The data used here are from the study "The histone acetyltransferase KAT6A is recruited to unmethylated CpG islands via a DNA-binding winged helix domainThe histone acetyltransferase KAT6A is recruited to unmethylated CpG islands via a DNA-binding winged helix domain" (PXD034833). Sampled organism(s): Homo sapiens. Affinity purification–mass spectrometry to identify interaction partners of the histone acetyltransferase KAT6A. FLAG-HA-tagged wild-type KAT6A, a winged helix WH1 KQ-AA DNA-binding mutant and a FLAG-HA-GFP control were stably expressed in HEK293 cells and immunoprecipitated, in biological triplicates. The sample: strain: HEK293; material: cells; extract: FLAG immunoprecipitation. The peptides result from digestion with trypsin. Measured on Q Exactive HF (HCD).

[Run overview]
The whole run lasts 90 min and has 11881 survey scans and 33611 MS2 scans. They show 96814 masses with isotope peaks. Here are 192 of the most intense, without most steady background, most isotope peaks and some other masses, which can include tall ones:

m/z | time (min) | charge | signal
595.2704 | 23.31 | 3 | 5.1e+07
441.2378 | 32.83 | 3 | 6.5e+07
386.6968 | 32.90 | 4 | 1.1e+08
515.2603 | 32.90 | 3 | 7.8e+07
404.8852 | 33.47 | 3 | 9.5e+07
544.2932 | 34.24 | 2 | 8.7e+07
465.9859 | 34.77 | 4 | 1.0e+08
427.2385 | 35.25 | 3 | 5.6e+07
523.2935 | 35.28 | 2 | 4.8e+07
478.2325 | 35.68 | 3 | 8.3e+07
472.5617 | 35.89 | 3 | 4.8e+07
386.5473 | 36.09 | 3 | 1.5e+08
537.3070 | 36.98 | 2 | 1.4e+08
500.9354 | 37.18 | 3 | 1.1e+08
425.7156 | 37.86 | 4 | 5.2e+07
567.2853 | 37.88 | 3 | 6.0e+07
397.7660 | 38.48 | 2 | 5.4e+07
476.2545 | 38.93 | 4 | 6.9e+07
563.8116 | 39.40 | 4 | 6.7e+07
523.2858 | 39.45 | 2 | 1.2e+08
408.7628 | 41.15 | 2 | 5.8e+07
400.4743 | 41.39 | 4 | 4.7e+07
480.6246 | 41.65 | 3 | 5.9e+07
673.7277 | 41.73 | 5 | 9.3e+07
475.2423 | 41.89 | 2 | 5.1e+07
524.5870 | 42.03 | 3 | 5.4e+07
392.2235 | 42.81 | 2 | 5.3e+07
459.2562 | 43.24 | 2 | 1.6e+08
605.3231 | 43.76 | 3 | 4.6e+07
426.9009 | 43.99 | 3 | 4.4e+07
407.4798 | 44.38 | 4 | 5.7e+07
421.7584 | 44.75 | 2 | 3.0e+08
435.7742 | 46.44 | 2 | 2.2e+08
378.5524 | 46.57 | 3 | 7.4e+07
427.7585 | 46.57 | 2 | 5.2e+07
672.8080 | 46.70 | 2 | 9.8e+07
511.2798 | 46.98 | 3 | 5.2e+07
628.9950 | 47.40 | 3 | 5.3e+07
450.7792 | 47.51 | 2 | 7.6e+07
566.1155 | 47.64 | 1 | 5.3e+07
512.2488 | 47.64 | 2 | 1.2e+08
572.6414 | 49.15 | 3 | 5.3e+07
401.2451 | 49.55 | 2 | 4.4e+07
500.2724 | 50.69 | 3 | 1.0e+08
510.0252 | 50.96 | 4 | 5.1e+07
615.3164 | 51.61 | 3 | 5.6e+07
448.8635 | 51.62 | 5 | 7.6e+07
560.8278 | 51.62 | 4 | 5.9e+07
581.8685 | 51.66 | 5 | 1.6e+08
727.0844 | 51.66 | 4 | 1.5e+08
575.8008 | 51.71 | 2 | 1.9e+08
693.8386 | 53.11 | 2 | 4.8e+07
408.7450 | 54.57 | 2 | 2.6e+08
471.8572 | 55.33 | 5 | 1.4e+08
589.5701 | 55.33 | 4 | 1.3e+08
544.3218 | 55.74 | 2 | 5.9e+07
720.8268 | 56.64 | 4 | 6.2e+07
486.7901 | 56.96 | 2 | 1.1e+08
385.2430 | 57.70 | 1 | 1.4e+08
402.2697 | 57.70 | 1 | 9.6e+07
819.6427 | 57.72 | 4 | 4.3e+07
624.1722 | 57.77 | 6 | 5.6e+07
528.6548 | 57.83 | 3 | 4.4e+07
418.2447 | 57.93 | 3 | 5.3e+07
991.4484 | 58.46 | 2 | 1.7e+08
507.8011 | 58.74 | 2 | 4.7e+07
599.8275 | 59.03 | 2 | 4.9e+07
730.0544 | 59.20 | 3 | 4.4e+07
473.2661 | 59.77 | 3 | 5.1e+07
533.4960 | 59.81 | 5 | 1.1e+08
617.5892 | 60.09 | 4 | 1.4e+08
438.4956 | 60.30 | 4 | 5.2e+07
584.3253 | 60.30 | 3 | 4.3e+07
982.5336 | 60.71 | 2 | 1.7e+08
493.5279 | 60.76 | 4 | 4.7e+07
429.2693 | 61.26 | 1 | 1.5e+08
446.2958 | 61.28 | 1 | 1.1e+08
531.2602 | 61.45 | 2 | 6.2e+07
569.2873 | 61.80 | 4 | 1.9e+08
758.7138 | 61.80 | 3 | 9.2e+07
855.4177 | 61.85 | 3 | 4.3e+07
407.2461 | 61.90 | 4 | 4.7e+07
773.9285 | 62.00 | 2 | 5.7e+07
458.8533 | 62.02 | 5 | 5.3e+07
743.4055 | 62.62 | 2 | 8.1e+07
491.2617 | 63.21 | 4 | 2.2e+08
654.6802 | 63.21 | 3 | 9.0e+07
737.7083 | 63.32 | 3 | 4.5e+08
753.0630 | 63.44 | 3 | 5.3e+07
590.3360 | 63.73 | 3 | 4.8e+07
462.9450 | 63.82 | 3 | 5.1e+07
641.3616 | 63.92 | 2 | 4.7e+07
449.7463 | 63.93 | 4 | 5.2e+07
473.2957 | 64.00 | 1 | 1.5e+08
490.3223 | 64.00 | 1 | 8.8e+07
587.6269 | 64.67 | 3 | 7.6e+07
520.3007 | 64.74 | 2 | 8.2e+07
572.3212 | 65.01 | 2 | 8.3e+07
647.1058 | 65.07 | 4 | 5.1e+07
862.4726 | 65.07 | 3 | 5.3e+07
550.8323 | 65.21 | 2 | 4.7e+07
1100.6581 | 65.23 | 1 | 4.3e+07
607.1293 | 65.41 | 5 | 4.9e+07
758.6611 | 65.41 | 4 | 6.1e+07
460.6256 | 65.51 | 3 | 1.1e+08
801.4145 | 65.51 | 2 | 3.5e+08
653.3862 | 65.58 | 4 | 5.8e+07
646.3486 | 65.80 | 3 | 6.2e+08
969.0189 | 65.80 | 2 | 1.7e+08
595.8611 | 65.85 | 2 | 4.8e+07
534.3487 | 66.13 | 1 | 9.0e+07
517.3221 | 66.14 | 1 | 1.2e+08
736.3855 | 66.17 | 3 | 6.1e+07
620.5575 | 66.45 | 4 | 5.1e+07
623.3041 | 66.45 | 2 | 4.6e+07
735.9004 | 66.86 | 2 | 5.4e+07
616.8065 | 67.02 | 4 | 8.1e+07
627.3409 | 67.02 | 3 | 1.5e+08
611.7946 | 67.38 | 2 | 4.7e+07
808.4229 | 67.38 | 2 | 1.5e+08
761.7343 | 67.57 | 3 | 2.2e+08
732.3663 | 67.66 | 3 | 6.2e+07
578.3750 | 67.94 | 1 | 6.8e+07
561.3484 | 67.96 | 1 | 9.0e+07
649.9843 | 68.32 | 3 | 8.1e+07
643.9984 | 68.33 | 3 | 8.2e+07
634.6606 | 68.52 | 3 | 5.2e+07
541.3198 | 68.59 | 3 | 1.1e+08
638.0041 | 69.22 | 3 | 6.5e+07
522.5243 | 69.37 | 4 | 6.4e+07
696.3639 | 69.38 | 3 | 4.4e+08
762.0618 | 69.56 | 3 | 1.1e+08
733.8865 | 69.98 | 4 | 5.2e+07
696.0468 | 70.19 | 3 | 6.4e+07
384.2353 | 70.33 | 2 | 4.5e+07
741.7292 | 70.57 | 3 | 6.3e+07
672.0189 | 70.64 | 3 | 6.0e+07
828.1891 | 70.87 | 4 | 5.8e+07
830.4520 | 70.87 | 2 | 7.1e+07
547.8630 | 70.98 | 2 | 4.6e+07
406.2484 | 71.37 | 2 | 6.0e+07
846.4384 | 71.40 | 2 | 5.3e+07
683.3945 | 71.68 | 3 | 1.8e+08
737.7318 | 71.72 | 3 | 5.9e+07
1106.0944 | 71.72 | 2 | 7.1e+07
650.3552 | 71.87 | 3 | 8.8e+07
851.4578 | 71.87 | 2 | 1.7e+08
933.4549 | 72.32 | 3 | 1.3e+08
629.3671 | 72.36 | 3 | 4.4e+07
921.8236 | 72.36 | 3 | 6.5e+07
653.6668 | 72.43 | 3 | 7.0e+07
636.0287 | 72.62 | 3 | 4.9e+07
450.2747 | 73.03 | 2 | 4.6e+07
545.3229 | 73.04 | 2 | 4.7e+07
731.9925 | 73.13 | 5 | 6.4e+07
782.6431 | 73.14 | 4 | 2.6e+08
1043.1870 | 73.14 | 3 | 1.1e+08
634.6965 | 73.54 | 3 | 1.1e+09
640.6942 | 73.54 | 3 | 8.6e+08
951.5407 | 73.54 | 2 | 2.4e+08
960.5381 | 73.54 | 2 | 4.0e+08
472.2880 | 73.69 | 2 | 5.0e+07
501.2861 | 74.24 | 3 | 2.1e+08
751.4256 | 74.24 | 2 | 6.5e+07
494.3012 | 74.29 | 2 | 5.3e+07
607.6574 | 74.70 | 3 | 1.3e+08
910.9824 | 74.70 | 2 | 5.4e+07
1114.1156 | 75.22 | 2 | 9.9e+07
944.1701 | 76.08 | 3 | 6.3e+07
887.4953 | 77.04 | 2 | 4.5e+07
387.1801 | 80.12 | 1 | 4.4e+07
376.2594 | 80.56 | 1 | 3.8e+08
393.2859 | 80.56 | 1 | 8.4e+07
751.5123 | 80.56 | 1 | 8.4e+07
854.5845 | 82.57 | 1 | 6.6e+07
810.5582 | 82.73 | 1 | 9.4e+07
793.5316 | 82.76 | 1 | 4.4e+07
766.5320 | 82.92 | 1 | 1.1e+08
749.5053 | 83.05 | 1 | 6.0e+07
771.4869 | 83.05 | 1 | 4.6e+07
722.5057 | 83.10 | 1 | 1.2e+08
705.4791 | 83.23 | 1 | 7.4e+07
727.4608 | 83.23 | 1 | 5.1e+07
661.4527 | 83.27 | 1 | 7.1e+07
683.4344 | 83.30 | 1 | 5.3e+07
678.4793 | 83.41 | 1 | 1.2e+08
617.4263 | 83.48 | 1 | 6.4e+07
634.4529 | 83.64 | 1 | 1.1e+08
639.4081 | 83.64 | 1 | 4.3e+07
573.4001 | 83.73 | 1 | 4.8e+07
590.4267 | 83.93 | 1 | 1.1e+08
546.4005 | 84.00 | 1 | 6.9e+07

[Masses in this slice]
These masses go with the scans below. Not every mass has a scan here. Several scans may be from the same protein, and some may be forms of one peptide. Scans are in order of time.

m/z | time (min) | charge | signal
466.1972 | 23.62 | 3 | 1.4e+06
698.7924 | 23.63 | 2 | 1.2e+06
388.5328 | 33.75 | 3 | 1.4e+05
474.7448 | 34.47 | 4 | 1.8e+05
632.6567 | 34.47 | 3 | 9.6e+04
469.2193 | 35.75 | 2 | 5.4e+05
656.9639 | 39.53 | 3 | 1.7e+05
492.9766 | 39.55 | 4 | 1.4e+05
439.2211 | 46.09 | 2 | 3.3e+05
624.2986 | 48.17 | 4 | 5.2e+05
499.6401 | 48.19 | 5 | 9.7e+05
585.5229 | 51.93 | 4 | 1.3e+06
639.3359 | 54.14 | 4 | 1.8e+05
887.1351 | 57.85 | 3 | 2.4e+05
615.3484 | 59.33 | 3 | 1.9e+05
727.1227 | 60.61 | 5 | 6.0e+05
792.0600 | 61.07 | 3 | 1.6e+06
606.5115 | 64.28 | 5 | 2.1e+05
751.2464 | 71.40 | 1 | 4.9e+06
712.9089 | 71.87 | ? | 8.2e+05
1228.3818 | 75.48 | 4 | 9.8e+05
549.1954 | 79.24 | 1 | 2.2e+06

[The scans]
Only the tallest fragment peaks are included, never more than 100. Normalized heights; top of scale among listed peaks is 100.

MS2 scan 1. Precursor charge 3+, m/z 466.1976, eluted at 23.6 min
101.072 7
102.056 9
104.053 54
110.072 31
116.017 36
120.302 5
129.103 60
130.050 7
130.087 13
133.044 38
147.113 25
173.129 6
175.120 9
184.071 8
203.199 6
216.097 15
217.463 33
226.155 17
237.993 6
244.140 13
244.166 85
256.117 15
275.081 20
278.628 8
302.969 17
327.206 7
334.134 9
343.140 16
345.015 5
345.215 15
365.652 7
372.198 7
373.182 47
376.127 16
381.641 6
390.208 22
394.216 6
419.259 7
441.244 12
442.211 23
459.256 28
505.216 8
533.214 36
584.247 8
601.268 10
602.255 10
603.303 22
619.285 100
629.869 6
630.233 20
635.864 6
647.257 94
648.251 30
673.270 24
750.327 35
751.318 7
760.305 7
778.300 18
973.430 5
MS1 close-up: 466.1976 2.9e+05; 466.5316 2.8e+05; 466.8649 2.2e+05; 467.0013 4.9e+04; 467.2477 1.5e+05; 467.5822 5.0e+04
Possible identities: {"RSEC[Carbamidomethyl]NMC[Carbamidomethyl]NTPK": 0.99}
Explained peaks:
ion	m/z
y5	619.285
b5	647.257
y2	244.166
y1-H2O	129.103
immonium M	104.053
b3	373.182
immonium C(cam)	133.044
b4	533.214
y6	750.327
y4	459.256
y1	147.113
C[Carbamidomethyl]N internal	275.081
b5-NH3	630.233
b6	778.300
y2-H2O	226.155
C[Carbamidomethyl]NT internal	376.127
y3	345.215
NT internal	216.097
y1-NH3	130.087
b2	244.140
y4-H2O	441.244
y5-NH3	602.255
immonium E	102.056
a4	505.216
y3-H2O	327.206

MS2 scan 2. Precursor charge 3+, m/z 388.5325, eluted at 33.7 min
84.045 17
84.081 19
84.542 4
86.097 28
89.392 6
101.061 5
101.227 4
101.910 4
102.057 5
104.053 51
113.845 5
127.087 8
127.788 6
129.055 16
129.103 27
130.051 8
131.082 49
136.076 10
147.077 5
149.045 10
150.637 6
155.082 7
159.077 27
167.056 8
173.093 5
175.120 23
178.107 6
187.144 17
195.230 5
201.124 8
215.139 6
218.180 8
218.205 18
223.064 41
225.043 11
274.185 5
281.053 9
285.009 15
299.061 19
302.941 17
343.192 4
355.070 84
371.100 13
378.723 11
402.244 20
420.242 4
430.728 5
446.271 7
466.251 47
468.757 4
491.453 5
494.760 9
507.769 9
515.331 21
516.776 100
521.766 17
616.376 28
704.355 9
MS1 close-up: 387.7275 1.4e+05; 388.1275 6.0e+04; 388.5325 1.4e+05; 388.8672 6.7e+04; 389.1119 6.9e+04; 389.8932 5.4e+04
Possible identities: {"MTAREEASLR": 0.99}
Explained peaks:
ion	m/z
y9++	516.776
immonium M	104.053
y8++	466.251
immonium L/I	86.097
y1	175.120
immonium E-H2O	84.045
y9-H2O++	507.769
y6	704.355
y4	446.271
y7++	430.728

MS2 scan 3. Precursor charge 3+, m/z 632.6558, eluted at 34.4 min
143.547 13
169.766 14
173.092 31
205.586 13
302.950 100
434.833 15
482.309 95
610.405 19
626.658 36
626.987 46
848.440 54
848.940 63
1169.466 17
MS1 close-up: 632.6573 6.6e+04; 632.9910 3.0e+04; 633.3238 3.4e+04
Possible identities: {"EAGGASREENGEVKPLPR": 0.60}
Explained peaks:
ion	m/z
y4	482.309
y16++ isotope	848.940
y16++	848.440
precursor-NH3+++	626.987
precursor-H2O+++	626.658
a2	173.092
y5	610.405
b12-H2O	1169.466

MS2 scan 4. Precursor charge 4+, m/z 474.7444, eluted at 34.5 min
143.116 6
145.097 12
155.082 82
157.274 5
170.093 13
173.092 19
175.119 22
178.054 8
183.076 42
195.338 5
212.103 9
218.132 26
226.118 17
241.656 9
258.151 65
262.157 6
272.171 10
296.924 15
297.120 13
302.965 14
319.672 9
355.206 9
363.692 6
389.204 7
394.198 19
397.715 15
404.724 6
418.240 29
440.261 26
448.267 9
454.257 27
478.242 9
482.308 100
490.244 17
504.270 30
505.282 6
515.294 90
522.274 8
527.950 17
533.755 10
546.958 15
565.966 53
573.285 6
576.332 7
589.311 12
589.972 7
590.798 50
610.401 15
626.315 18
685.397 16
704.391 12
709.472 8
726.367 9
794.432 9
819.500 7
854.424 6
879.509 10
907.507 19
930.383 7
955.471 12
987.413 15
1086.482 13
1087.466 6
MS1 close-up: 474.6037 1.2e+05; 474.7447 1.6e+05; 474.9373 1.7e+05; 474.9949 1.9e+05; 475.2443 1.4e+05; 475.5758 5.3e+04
Possible identities: {"EAGGASREENGEVKPLPR": 0.99}
Explained peaks:
ion	m/z
y4	482.308
y16+++	565.966
b2-H2O	183.076
y13+++	504.270
y1	175.119
a2	173.092
y14+++	527.950
y5	610.401
y15+++	546.958
b4-H2O	297.120
y2	272.171
y8++	448.267
y4++	241.656
y6	709.472
Likely co-fragmented peptide: KTRHDVGLPGVSR/3 at m/z 474.60, with y4 418.240, y5 515.294, y7 685.397, b7 794.432, b8 907.507

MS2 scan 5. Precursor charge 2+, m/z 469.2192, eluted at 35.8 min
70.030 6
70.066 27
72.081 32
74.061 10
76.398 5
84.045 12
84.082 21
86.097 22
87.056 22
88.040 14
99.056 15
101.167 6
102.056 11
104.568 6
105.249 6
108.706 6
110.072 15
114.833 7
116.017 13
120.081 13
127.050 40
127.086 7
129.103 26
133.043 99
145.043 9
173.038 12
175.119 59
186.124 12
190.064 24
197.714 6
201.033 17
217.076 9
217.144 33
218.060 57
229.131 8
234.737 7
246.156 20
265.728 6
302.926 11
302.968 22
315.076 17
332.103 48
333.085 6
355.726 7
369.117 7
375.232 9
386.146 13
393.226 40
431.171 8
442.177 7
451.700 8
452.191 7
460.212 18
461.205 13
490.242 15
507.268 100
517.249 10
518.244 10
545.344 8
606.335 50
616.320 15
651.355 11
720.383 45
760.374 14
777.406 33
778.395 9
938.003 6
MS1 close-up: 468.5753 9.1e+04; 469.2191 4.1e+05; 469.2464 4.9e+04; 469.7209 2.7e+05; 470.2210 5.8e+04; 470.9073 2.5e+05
Possible identities: {"C[Carbamidomethyl]GNVNFAR": 0.99}
Explained peaks:
ion	m/z
y4	507.268
a1	133.043
y1	175.119
b2	218.060
y5	606.335
b3	332.103
y6	720.383
y3	393.226
y7	777.406
immonium V	72.081
a2	190.064
immonium N	87.056
y2	246.156
precursor-H2O++	460.212
b3-NH3	315.076
y4-NH3	490.242
y7-NH3	760.374
immonium F	120.081
y2-NH3	229.131
b4	431.171

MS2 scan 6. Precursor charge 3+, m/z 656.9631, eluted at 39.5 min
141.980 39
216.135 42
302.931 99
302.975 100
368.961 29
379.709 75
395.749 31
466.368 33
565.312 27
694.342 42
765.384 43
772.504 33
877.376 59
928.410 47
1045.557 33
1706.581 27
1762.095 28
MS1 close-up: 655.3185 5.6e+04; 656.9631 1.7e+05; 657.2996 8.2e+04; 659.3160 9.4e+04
Possible identities: {"SKNEEKEEDDAENYRL": 0.90}
Explained peaks:
ion	m/z
y14++	877.376
y6	765.384
y5	694.342
b2	216.135
y4	565.312

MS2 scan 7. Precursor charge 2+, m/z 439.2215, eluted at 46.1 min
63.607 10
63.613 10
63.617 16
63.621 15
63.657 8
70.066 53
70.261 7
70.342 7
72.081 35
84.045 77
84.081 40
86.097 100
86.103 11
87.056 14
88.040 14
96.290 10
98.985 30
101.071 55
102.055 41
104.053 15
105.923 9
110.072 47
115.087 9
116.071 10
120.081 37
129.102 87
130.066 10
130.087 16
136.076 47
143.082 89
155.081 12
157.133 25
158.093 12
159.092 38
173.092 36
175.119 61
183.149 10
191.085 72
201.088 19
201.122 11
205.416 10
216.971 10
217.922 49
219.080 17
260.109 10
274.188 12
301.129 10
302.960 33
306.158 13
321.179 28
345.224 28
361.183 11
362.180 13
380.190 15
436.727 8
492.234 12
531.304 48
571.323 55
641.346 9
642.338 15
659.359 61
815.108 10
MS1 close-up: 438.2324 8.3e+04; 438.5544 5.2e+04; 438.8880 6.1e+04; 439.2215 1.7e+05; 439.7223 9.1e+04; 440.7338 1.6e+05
Possible identities: {"SMQWAVR": 0.99}
Explained peaks:
ion	m/z
immonium Q-NH3	84.045
a2	191.085
y5	659.359
y1	175.119
immonium Q	101.071
y4	531.304
immonium W	159.092
immonium V	72.081
y3	345.224
b2	219.080
immonium M	104.053
y5-NH3	642.338
y2	274.188
y1-NH3	158.093

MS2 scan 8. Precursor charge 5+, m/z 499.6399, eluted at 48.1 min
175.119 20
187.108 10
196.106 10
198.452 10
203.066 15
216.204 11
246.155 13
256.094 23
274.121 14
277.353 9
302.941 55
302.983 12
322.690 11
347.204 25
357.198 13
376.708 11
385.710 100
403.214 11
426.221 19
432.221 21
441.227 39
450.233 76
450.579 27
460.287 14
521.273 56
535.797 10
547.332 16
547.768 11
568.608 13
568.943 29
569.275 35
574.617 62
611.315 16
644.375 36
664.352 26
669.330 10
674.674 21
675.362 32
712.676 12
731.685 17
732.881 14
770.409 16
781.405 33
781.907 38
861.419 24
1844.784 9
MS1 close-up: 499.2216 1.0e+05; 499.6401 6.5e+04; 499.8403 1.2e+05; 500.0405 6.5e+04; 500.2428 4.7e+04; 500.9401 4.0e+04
Possible identities: {"VSDGDWIC[Carbamidomethyl]PDKKC[Carbamidomethyl]GNVNFARR": 0.90}
Explained peaks:
ion	m/z
y14+++	574.617
y13+++	521.273
y13++ isotope	781.907
y13++	781.405
y11++	675.362
y11+++	450.579
y14++	861.419
VNFA internal	432.221
y1	175.119
y18+++	731.685
y10++	611.315
y12++	732.881
y17+++	712.676
b2	187.108

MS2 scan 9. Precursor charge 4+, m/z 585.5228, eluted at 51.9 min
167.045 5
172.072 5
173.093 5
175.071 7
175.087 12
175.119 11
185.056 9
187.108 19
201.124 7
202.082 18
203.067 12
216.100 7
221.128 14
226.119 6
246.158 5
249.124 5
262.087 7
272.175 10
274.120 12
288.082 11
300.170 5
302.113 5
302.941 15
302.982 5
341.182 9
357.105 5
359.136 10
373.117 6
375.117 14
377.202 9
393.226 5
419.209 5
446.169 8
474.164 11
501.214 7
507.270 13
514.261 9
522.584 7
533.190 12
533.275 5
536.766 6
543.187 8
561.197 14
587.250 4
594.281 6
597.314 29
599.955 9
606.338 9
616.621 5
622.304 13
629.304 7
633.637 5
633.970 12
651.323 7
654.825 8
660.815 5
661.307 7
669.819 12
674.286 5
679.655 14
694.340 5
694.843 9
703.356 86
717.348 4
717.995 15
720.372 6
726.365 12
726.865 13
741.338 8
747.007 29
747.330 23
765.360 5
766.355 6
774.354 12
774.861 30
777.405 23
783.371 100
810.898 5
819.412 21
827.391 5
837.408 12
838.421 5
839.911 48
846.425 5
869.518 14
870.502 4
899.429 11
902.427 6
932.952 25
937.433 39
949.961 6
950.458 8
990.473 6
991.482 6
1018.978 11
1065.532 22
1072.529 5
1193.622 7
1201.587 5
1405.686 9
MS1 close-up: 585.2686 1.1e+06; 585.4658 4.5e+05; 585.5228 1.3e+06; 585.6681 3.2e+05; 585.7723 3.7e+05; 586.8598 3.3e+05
Possible identities: {"VSDGDWIC[Carbamidomethyl]PDKKC[Carbamidomethyl]GNVNFAR via the M+1 peak": 0.99}
Explained peaks:
ion	m/z
y13++	783.371
y12++	703.356
y14++	839.911
y8	937.433
y13-NH3++	774.861
y10++	597.314
y19+++	747.007
y15++	932.952
y7	777.405
y9	1065.532
b2	187.108
y18+++	717.995
SDGD internal	375.117
y17+++	679.655
y4	507.270
y15+++	622.304
IC[Carbamidomethyl] internal	274.120
SD internal	203.067
DGDW internal	474.164
DGD internal	288.082
y1	175.119
y17++	1018.978
WI-CO internal	272.175
GDW internal	359.136
PDK internal	341.182
SD-H2O internal	185.056
y12-NH3++	694.843
y5	606.338
y11++	654.825
y13+++	522.584
C[Carbamidomethyl]PDK internal	501.214
SD-CO internal	175.071
y10	1193.622
C[Carbamidomethyl]PD internal	373.117
y6	720.372
y16++	990.473
GN internal	172.072
DW internal	302.113
WI internal	300.170
y3	393.226
y2	246.158

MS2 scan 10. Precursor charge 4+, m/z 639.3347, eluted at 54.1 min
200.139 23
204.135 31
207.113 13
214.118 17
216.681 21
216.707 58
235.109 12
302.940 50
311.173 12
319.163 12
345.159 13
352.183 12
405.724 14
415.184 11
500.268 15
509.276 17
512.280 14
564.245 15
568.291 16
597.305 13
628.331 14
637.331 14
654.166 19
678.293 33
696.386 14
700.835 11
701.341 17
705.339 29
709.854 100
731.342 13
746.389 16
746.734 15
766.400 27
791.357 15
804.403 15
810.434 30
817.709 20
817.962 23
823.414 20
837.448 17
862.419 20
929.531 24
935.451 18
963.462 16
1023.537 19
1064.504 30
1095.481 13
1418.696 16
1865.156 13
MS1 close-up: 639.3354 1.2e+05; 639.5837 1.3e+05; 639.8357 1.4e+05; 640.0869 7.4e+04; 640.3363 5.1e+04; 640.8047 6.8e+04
Possible identities: {"IKEEPVNVNIPEKTTALNNMDGK": 0.99}
Explained peaks:
ion	m/z
y13++	709.854
y6	678.293
y2	204.135
b7	810.434
y10	1064.504
y14++	766.400
y15++	823.414
y8	862.419
b9	1023.537
y13-NH3++	701.341
VN internal	214.118
y13	1418.696
y9	963.462
b4	500.268
y5	564.245
y7	791.357
b7++	405.724
b9++	512.280
PEKTTA internal	628.331
b6	696.386
y3	319.163
PVN internal	311.173
y13-H2O++	700.835

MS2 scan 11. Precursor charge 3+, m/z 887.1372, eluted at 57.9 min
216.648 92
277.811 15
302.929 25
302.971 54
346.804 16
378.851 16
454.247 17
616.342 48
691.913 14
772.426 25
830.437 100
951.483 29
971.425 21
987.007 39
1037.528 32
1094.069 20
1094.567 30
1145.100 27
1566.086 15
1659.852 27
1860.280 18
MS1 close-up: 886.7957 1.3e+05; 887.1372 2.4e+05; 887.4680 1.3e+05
Possible identities: {"LAWTLTANQPSSQATTSKGVPSAVSR via the M+1 peak": 0.90}
Explained peaks:
ion	m/z
y17++	830.437
y6	616.342
y20++	987.007
y21++	1037.528
y22++ isotope	1094.567
y19++	951.483
y17	1659.852
y8	772.426
y22++	1094.069
b4-H2O	454.247

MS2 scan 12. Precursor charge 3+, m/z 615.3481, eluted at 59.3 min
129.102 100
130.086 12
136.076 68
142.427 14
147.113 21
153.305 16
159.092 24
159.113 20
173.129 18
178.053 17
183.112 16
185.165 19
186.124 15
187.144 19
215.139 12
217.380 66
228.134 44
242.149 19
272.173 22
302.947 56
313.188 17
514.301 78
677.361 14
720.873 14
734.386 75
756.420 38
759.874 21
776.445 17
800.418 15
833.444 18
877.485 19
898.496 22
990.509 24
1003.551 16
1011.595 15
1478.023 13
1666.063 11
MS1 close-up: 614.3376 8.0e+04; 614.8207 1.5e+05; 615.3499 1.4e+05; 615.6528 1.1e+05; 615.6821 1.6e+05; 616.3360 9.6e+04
Possible identities: {"VKDGQLTVGLVGYPNVGK": 0.90}
Explained peaks:
ion	m/z
y1-H2O	129.102
y5	514.301
y7	734.386
immonium Y	136.076
b9	898.496
y1	147.113
y8	833.444
y10	1003.551
y2-H2O	186.124
b10	1011.595
y16-NH3++	800.418
y6	677.361
y1-NH3	130.086

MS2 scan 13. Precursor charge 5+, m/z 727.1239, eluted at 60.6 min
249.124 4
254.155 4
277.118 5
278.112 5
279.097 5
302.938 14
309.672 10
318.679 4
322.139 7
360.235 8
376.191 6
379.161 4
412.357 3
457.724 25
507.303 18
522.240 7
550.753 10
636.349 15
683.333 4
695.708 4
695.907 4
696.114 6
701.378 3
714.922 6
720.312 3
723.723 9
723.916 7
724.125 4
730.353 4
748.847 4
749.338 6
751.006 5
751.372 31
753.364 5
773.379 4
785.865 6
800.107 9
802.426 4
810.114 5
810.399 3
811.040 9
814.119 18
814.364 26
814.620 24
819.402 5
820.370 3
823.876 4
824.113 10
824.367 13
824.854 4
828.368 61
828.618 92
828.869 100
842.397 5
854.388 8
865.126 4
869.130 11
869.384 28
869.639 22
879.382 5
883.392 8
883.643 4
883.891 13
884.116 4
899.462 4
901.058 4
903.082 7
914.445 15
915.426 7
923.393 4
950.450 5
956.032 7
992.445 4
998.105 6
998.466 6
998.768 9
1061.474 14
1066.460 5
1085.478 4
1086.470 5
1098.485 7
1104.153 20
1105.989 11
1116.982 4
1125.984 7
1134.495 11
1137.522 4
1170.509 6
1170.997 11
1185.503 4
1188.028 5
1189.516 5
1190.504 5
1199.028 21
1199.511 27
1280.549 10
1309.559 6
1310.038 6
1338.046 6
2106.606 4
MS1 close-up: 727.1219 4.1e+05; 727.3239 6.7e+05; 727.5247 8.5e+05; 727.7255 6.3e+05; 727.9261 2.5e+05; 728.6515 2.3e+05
Possible identities: {"TGYGGGFNERENVEYIEREESDGEYDEFGRK": 0.90}
Explained peaks:
ion	m/z
b15-H2O++ isotope	828.869
b15-H2O++	828.368
y6	751.372
y7++	457.724
y28+++	1104.153
y4	507.303
y7	914.445
y5	636.349
y17++	1061.474
y9++	550.753
y5-H2O++	309.672
precursor-NH3^5	723.723
y3	360.235
y18++	1125.984
b3	322.139
y8++	522.240
y24+++	998.105
y6++	376.191
y18+++	751.006
GYG internal	278.112
y15++	923.393
y18-H2O++	1116.982
y4++	254.155
b4	379.161
y5++	318.679

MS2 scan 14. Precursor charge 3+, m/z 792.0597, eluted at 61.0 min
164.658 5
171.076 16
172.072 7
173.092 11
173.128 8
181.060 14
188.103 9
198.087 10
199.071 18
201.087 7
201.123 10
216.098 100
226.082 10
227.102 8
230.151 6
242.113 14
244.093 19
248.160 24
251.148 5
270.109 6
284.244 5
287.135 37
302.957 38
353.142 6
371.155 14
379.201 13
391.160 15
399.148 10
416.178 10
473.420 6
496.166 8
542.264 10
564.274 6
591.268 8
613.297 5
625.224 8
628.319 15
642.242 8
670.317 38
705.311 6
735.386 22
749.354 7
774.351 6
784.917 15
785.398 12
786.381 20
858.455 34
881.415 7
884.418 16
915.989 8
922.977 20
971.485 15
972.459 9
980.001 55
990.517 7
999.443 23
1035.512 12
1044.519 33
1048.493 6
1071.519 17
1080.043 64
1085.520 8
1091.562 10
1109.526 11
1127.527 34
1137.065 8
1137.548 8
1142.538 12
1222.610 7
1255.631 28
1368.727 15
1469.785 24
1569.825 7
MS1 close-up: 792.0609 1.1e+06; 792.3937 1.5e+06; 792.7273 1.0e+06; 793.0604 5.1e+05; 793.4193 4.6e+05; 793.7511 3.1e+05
Possible identities: {"TNAENEFVTIKKDVDGAYMTK": 0.99}
Explained peaks:
ion	m/z
b2	216.098
y19++	1080.043
y17++	980.001
y6	670.317
b3	287.135
y15++	858.455
y18++	1044.519
y11	1255.631
y2	248.160
y9	999.443
y13++	735.386
precursor-NH3+++	786.381
y16++	922.977
EN internal	244.093
b2-NH3	199.071
y19-NH3++	1071.519
y8	884.418
y14++	784.917
NEF internal	391.160
y17-NH3++	971.485
y11++	628.319
y12	1368.727
y3	379.201
y18-H2O++	1035.512
y10-H2O	1109.526
AE-CO internal	173.092
EN-H2O internal	226.082
b4	416.178
b2-H2O	198.087
b4-NH3	399.148
y4	542.264
VT internal	201.123
a2	188.103
VT-CO internal	173.128
b6-NH3	642.242
y20++	1137.065
AE internal	201.087
y10++	564.274
y2-H2O	230.151
b3-NH3	270.109
y5	613.297

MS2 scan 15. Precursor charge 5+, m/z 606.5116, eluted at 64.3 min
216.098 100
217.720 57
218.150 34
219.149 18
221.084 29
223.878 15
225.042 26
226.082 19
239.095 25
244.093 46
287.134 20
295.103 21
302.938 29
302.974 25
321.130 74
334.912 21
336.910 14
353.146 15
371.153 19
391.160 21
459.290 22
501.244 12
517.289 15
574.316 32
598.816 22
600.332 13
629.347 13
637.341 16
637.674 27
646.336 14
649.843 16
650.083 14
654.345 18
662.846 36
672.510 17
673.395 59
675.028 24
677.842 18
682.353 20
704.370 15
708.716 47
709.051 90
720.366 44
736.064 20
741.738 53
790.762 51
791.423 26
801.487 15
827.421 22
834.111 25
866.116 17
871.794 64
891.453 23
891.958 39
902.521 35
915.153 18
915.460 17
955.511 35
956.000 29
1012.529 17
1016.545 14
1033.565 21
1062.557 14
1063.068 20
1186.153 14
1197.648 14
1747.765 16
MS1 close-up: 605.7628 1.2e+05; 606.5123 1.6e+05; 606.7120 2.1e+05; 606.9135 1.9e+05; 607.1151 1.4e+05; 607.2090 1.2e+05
Against scan 14, this peptide measures about 654.36 Da heavier. The peaks in common include that scan's b2 and b3. Shifted by that mass, divided by the ion's charge: scan 14's y2 to 902.521 (y8 here), y3 to 1033.565 (y9 here), y10++ to 891.453 (y16++ here), y11++ to 955.511 (y17++ here), y13++ to 1062.557 (y19++ here).
Possible identities: {"TNAENEFVTIKKDVDGAYMTKVDLQAK": 0.99}
Explained peaks:
ion	m/z
b2	216.098
y19+++ isotope	709.051
y23+++	871.794
y6	673.395
y20+++	741.738
y21+++	790.762
y19+++	708.716
EN internal	244.093
y13++	720.366
y16++ isotope	891.958
y12++	662.846
y8	902.521
y17++	955.511
y2	218.150
y5	574.316
y17+++ isotope	637.674
y18+++	675.028
y16++	891.453
y15++	827.421
y10++	598.816
y4	459.290
NEF internal	391.160
y9	1033.565
b3	287.134
EN-H2O internal	226.082
y12-NH3++	654.345
y17+++	637.341
y7	801.487
y9++	517.289
y9-NH3	1016.545
y19++	1062.557

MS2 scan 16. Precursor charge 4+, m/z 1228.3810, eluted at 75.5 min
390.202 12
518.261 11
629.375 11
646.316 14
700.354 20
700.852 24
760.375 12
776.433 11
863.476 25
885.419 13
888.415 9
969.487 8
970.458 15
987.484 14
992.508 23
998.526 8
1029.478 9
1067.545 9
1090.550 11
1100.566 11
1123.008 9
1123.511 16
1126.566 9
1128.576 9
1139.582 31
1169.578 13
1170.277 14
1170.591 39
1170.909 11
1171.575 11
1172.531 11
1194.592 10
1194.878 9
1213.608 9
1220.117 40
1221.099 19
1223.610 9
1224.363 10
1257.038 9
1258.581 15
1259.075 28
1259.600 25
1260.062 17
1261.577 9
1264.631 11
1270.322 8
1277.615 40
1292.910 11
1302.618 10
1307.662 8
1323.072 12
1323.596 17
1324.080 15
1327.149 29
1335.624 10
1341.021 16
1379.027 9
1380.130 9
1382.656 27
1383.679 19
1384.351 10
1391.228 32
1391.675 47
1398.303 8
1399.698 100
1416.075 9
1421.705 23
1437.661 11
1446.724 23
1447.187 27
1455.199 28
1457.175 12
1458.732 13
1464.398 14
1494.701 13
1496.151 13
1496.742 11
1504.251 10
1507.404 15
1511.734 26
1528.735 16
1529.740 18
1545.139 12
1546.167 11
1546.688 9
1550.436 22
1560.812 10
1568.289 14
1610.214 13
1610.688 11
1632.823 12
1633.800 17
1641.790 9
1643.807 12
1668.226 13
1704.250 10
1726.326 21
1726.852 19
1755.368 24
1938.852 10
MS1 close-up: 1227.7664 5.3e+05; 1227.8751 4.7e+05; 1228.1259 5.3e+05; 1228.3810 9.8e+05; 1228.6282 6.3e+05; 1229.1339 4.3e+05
Possible identities: {"FLEQQNQVLQTKWELLQQVDTSTRTHNLEPYFESFINNLR via the M+3 peak": 0.95}
Explained peaks:
ion	m/z
y11	1399.698
y20++	1220.117
y21++	1277.615
y9	1139.582
y22++	1327.149
y24++	1455.199
y11-NH3	1382.656
y25++	1511.734
y7	863.476
y11++ isotope	700.852
y24-NH3++	1446.724
y8	992.508
y11++	700.354
y12 isotope	1529.740
b27++	1633.800
y12	1528.735
y24+++	970.458
b29+++	1170.277
b8	987.484
y26++	1568.289
b5	646.316
y19++	1169.578
b3	390.202
y27++	1632.823
b6	760.375
b9	1100.566
y6	776.433
y5	629.375
b4	518.261
b7	888.415
b8-H2O	969.487
y32+++	1307.662

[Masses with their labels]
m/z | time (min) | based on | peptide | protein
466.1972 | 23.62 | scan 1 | RSEC[Carbamidomethyl]NMC[Carbamidomethyl]NTPK | ZRANB2
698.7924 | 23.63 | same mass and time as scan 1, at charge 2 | RSEC[Carbamidomethyl]NMC[Carbamidomethyl]NTPK | ZRANB2
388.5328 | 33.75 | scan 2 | MTAREEASLR | UBR5
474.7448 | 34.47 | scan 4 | EAGGASREENGEVKPLPR | RSBN1L
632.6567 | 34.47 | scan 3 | EAGGASREENGEVKPLPR (uncertain) | RSBN1L, if the peptide is right
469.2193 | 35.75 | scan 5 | C[Carbamidomethyl]GNVNFAR | ZRANB2
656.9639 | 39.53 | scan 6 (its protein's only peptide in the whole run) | SKNEEKEEDDAENYRL | TFB1M (rests on one peptide)
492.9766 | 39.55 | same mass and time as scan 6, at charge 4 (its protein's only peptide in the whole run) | SKNEEKEEDDAENYRL | TFB1M (rests on one peptide)
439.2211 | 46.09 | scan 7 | SMQWAVR | UBR5
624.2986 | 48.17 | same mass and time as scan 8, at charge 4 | VSDGDWIC[Carbamidomethyl]PDKKC[Carbamidomethyl]GNVNFARR | ZRANB2
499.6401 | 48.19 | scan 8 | VSDGDWIC[Carbamidomethyl]PDKKC[Carbamidomethyl]GNVNFARR | ZRANB2
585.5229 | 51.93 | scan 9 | VSDGDWIC[Carbamidomethyl]PDKKC[Carbamidomethyl]GNVNFAR via the M+1 peak | ZRANB2
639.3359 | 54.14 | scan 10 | IKEEPVNVNIPEKTTALNNMDGK | RSBN1L
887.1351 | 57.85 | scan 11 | LAWTLTANQPSSQATTSKGVPSAVSR via the M+1 peak | TUBGCP3
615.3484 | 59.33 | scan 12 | VKDGQLTVGLVGYPNVGK | LSG1
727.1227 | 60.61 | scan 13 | TGYGGGFNERENVEYIEREESDGEYDEFGRK | ZRANB2
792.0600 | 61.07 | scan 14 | TNAENEFVTIKKDVDGAYMTK | KRT1 (or a close relative), a contaminant
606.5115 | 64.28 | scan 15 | TNAENEFVTIKKDVDGAYMTKVDLQAK | KRT1 (or a close relative), a contaminant
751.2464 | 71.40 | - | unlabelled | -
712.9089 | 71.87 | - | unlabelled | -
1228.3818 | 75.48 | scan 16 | FLEQQNQVLQTKWELLQQVDTSTRTHNLEPYFESFINNLR via the M+3 peak | KRT1 (or a close relative), a contaminant
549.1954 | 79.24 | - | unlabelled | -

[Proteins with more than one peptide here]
- Scans 1, 5, 8, 9 and 13: 5 peptides of Zinc finger Ran-binding domain-containing protein 2 (ZRANB2, O95218). These scans cover residues 8-28, 82-92 and 100-130 of its 330 residues.
- Scans 2 and 7: 2 peptides of E3 ubiquitin-protein ligase UBR5 (UBR5, O95071). These scans cover residues 1713-1719 and 1884-1893 of its 2799 residues.
- Scans 4 and 10: 2 peptides of Lysine-specific demethylase RSBN1L (RSBN1L, Q6PCB5). These scans cover residues 178-195 and 762-784 of its 846 residues. Scan 3 may belong here too.
- Scans 14, 15 and 16: 3 peptides of Keratin, type II cytoskeletal 1 (KRT1, P04264), a common contaminant. These scans cover residues 200-239 and 278-304 of its 644 residues.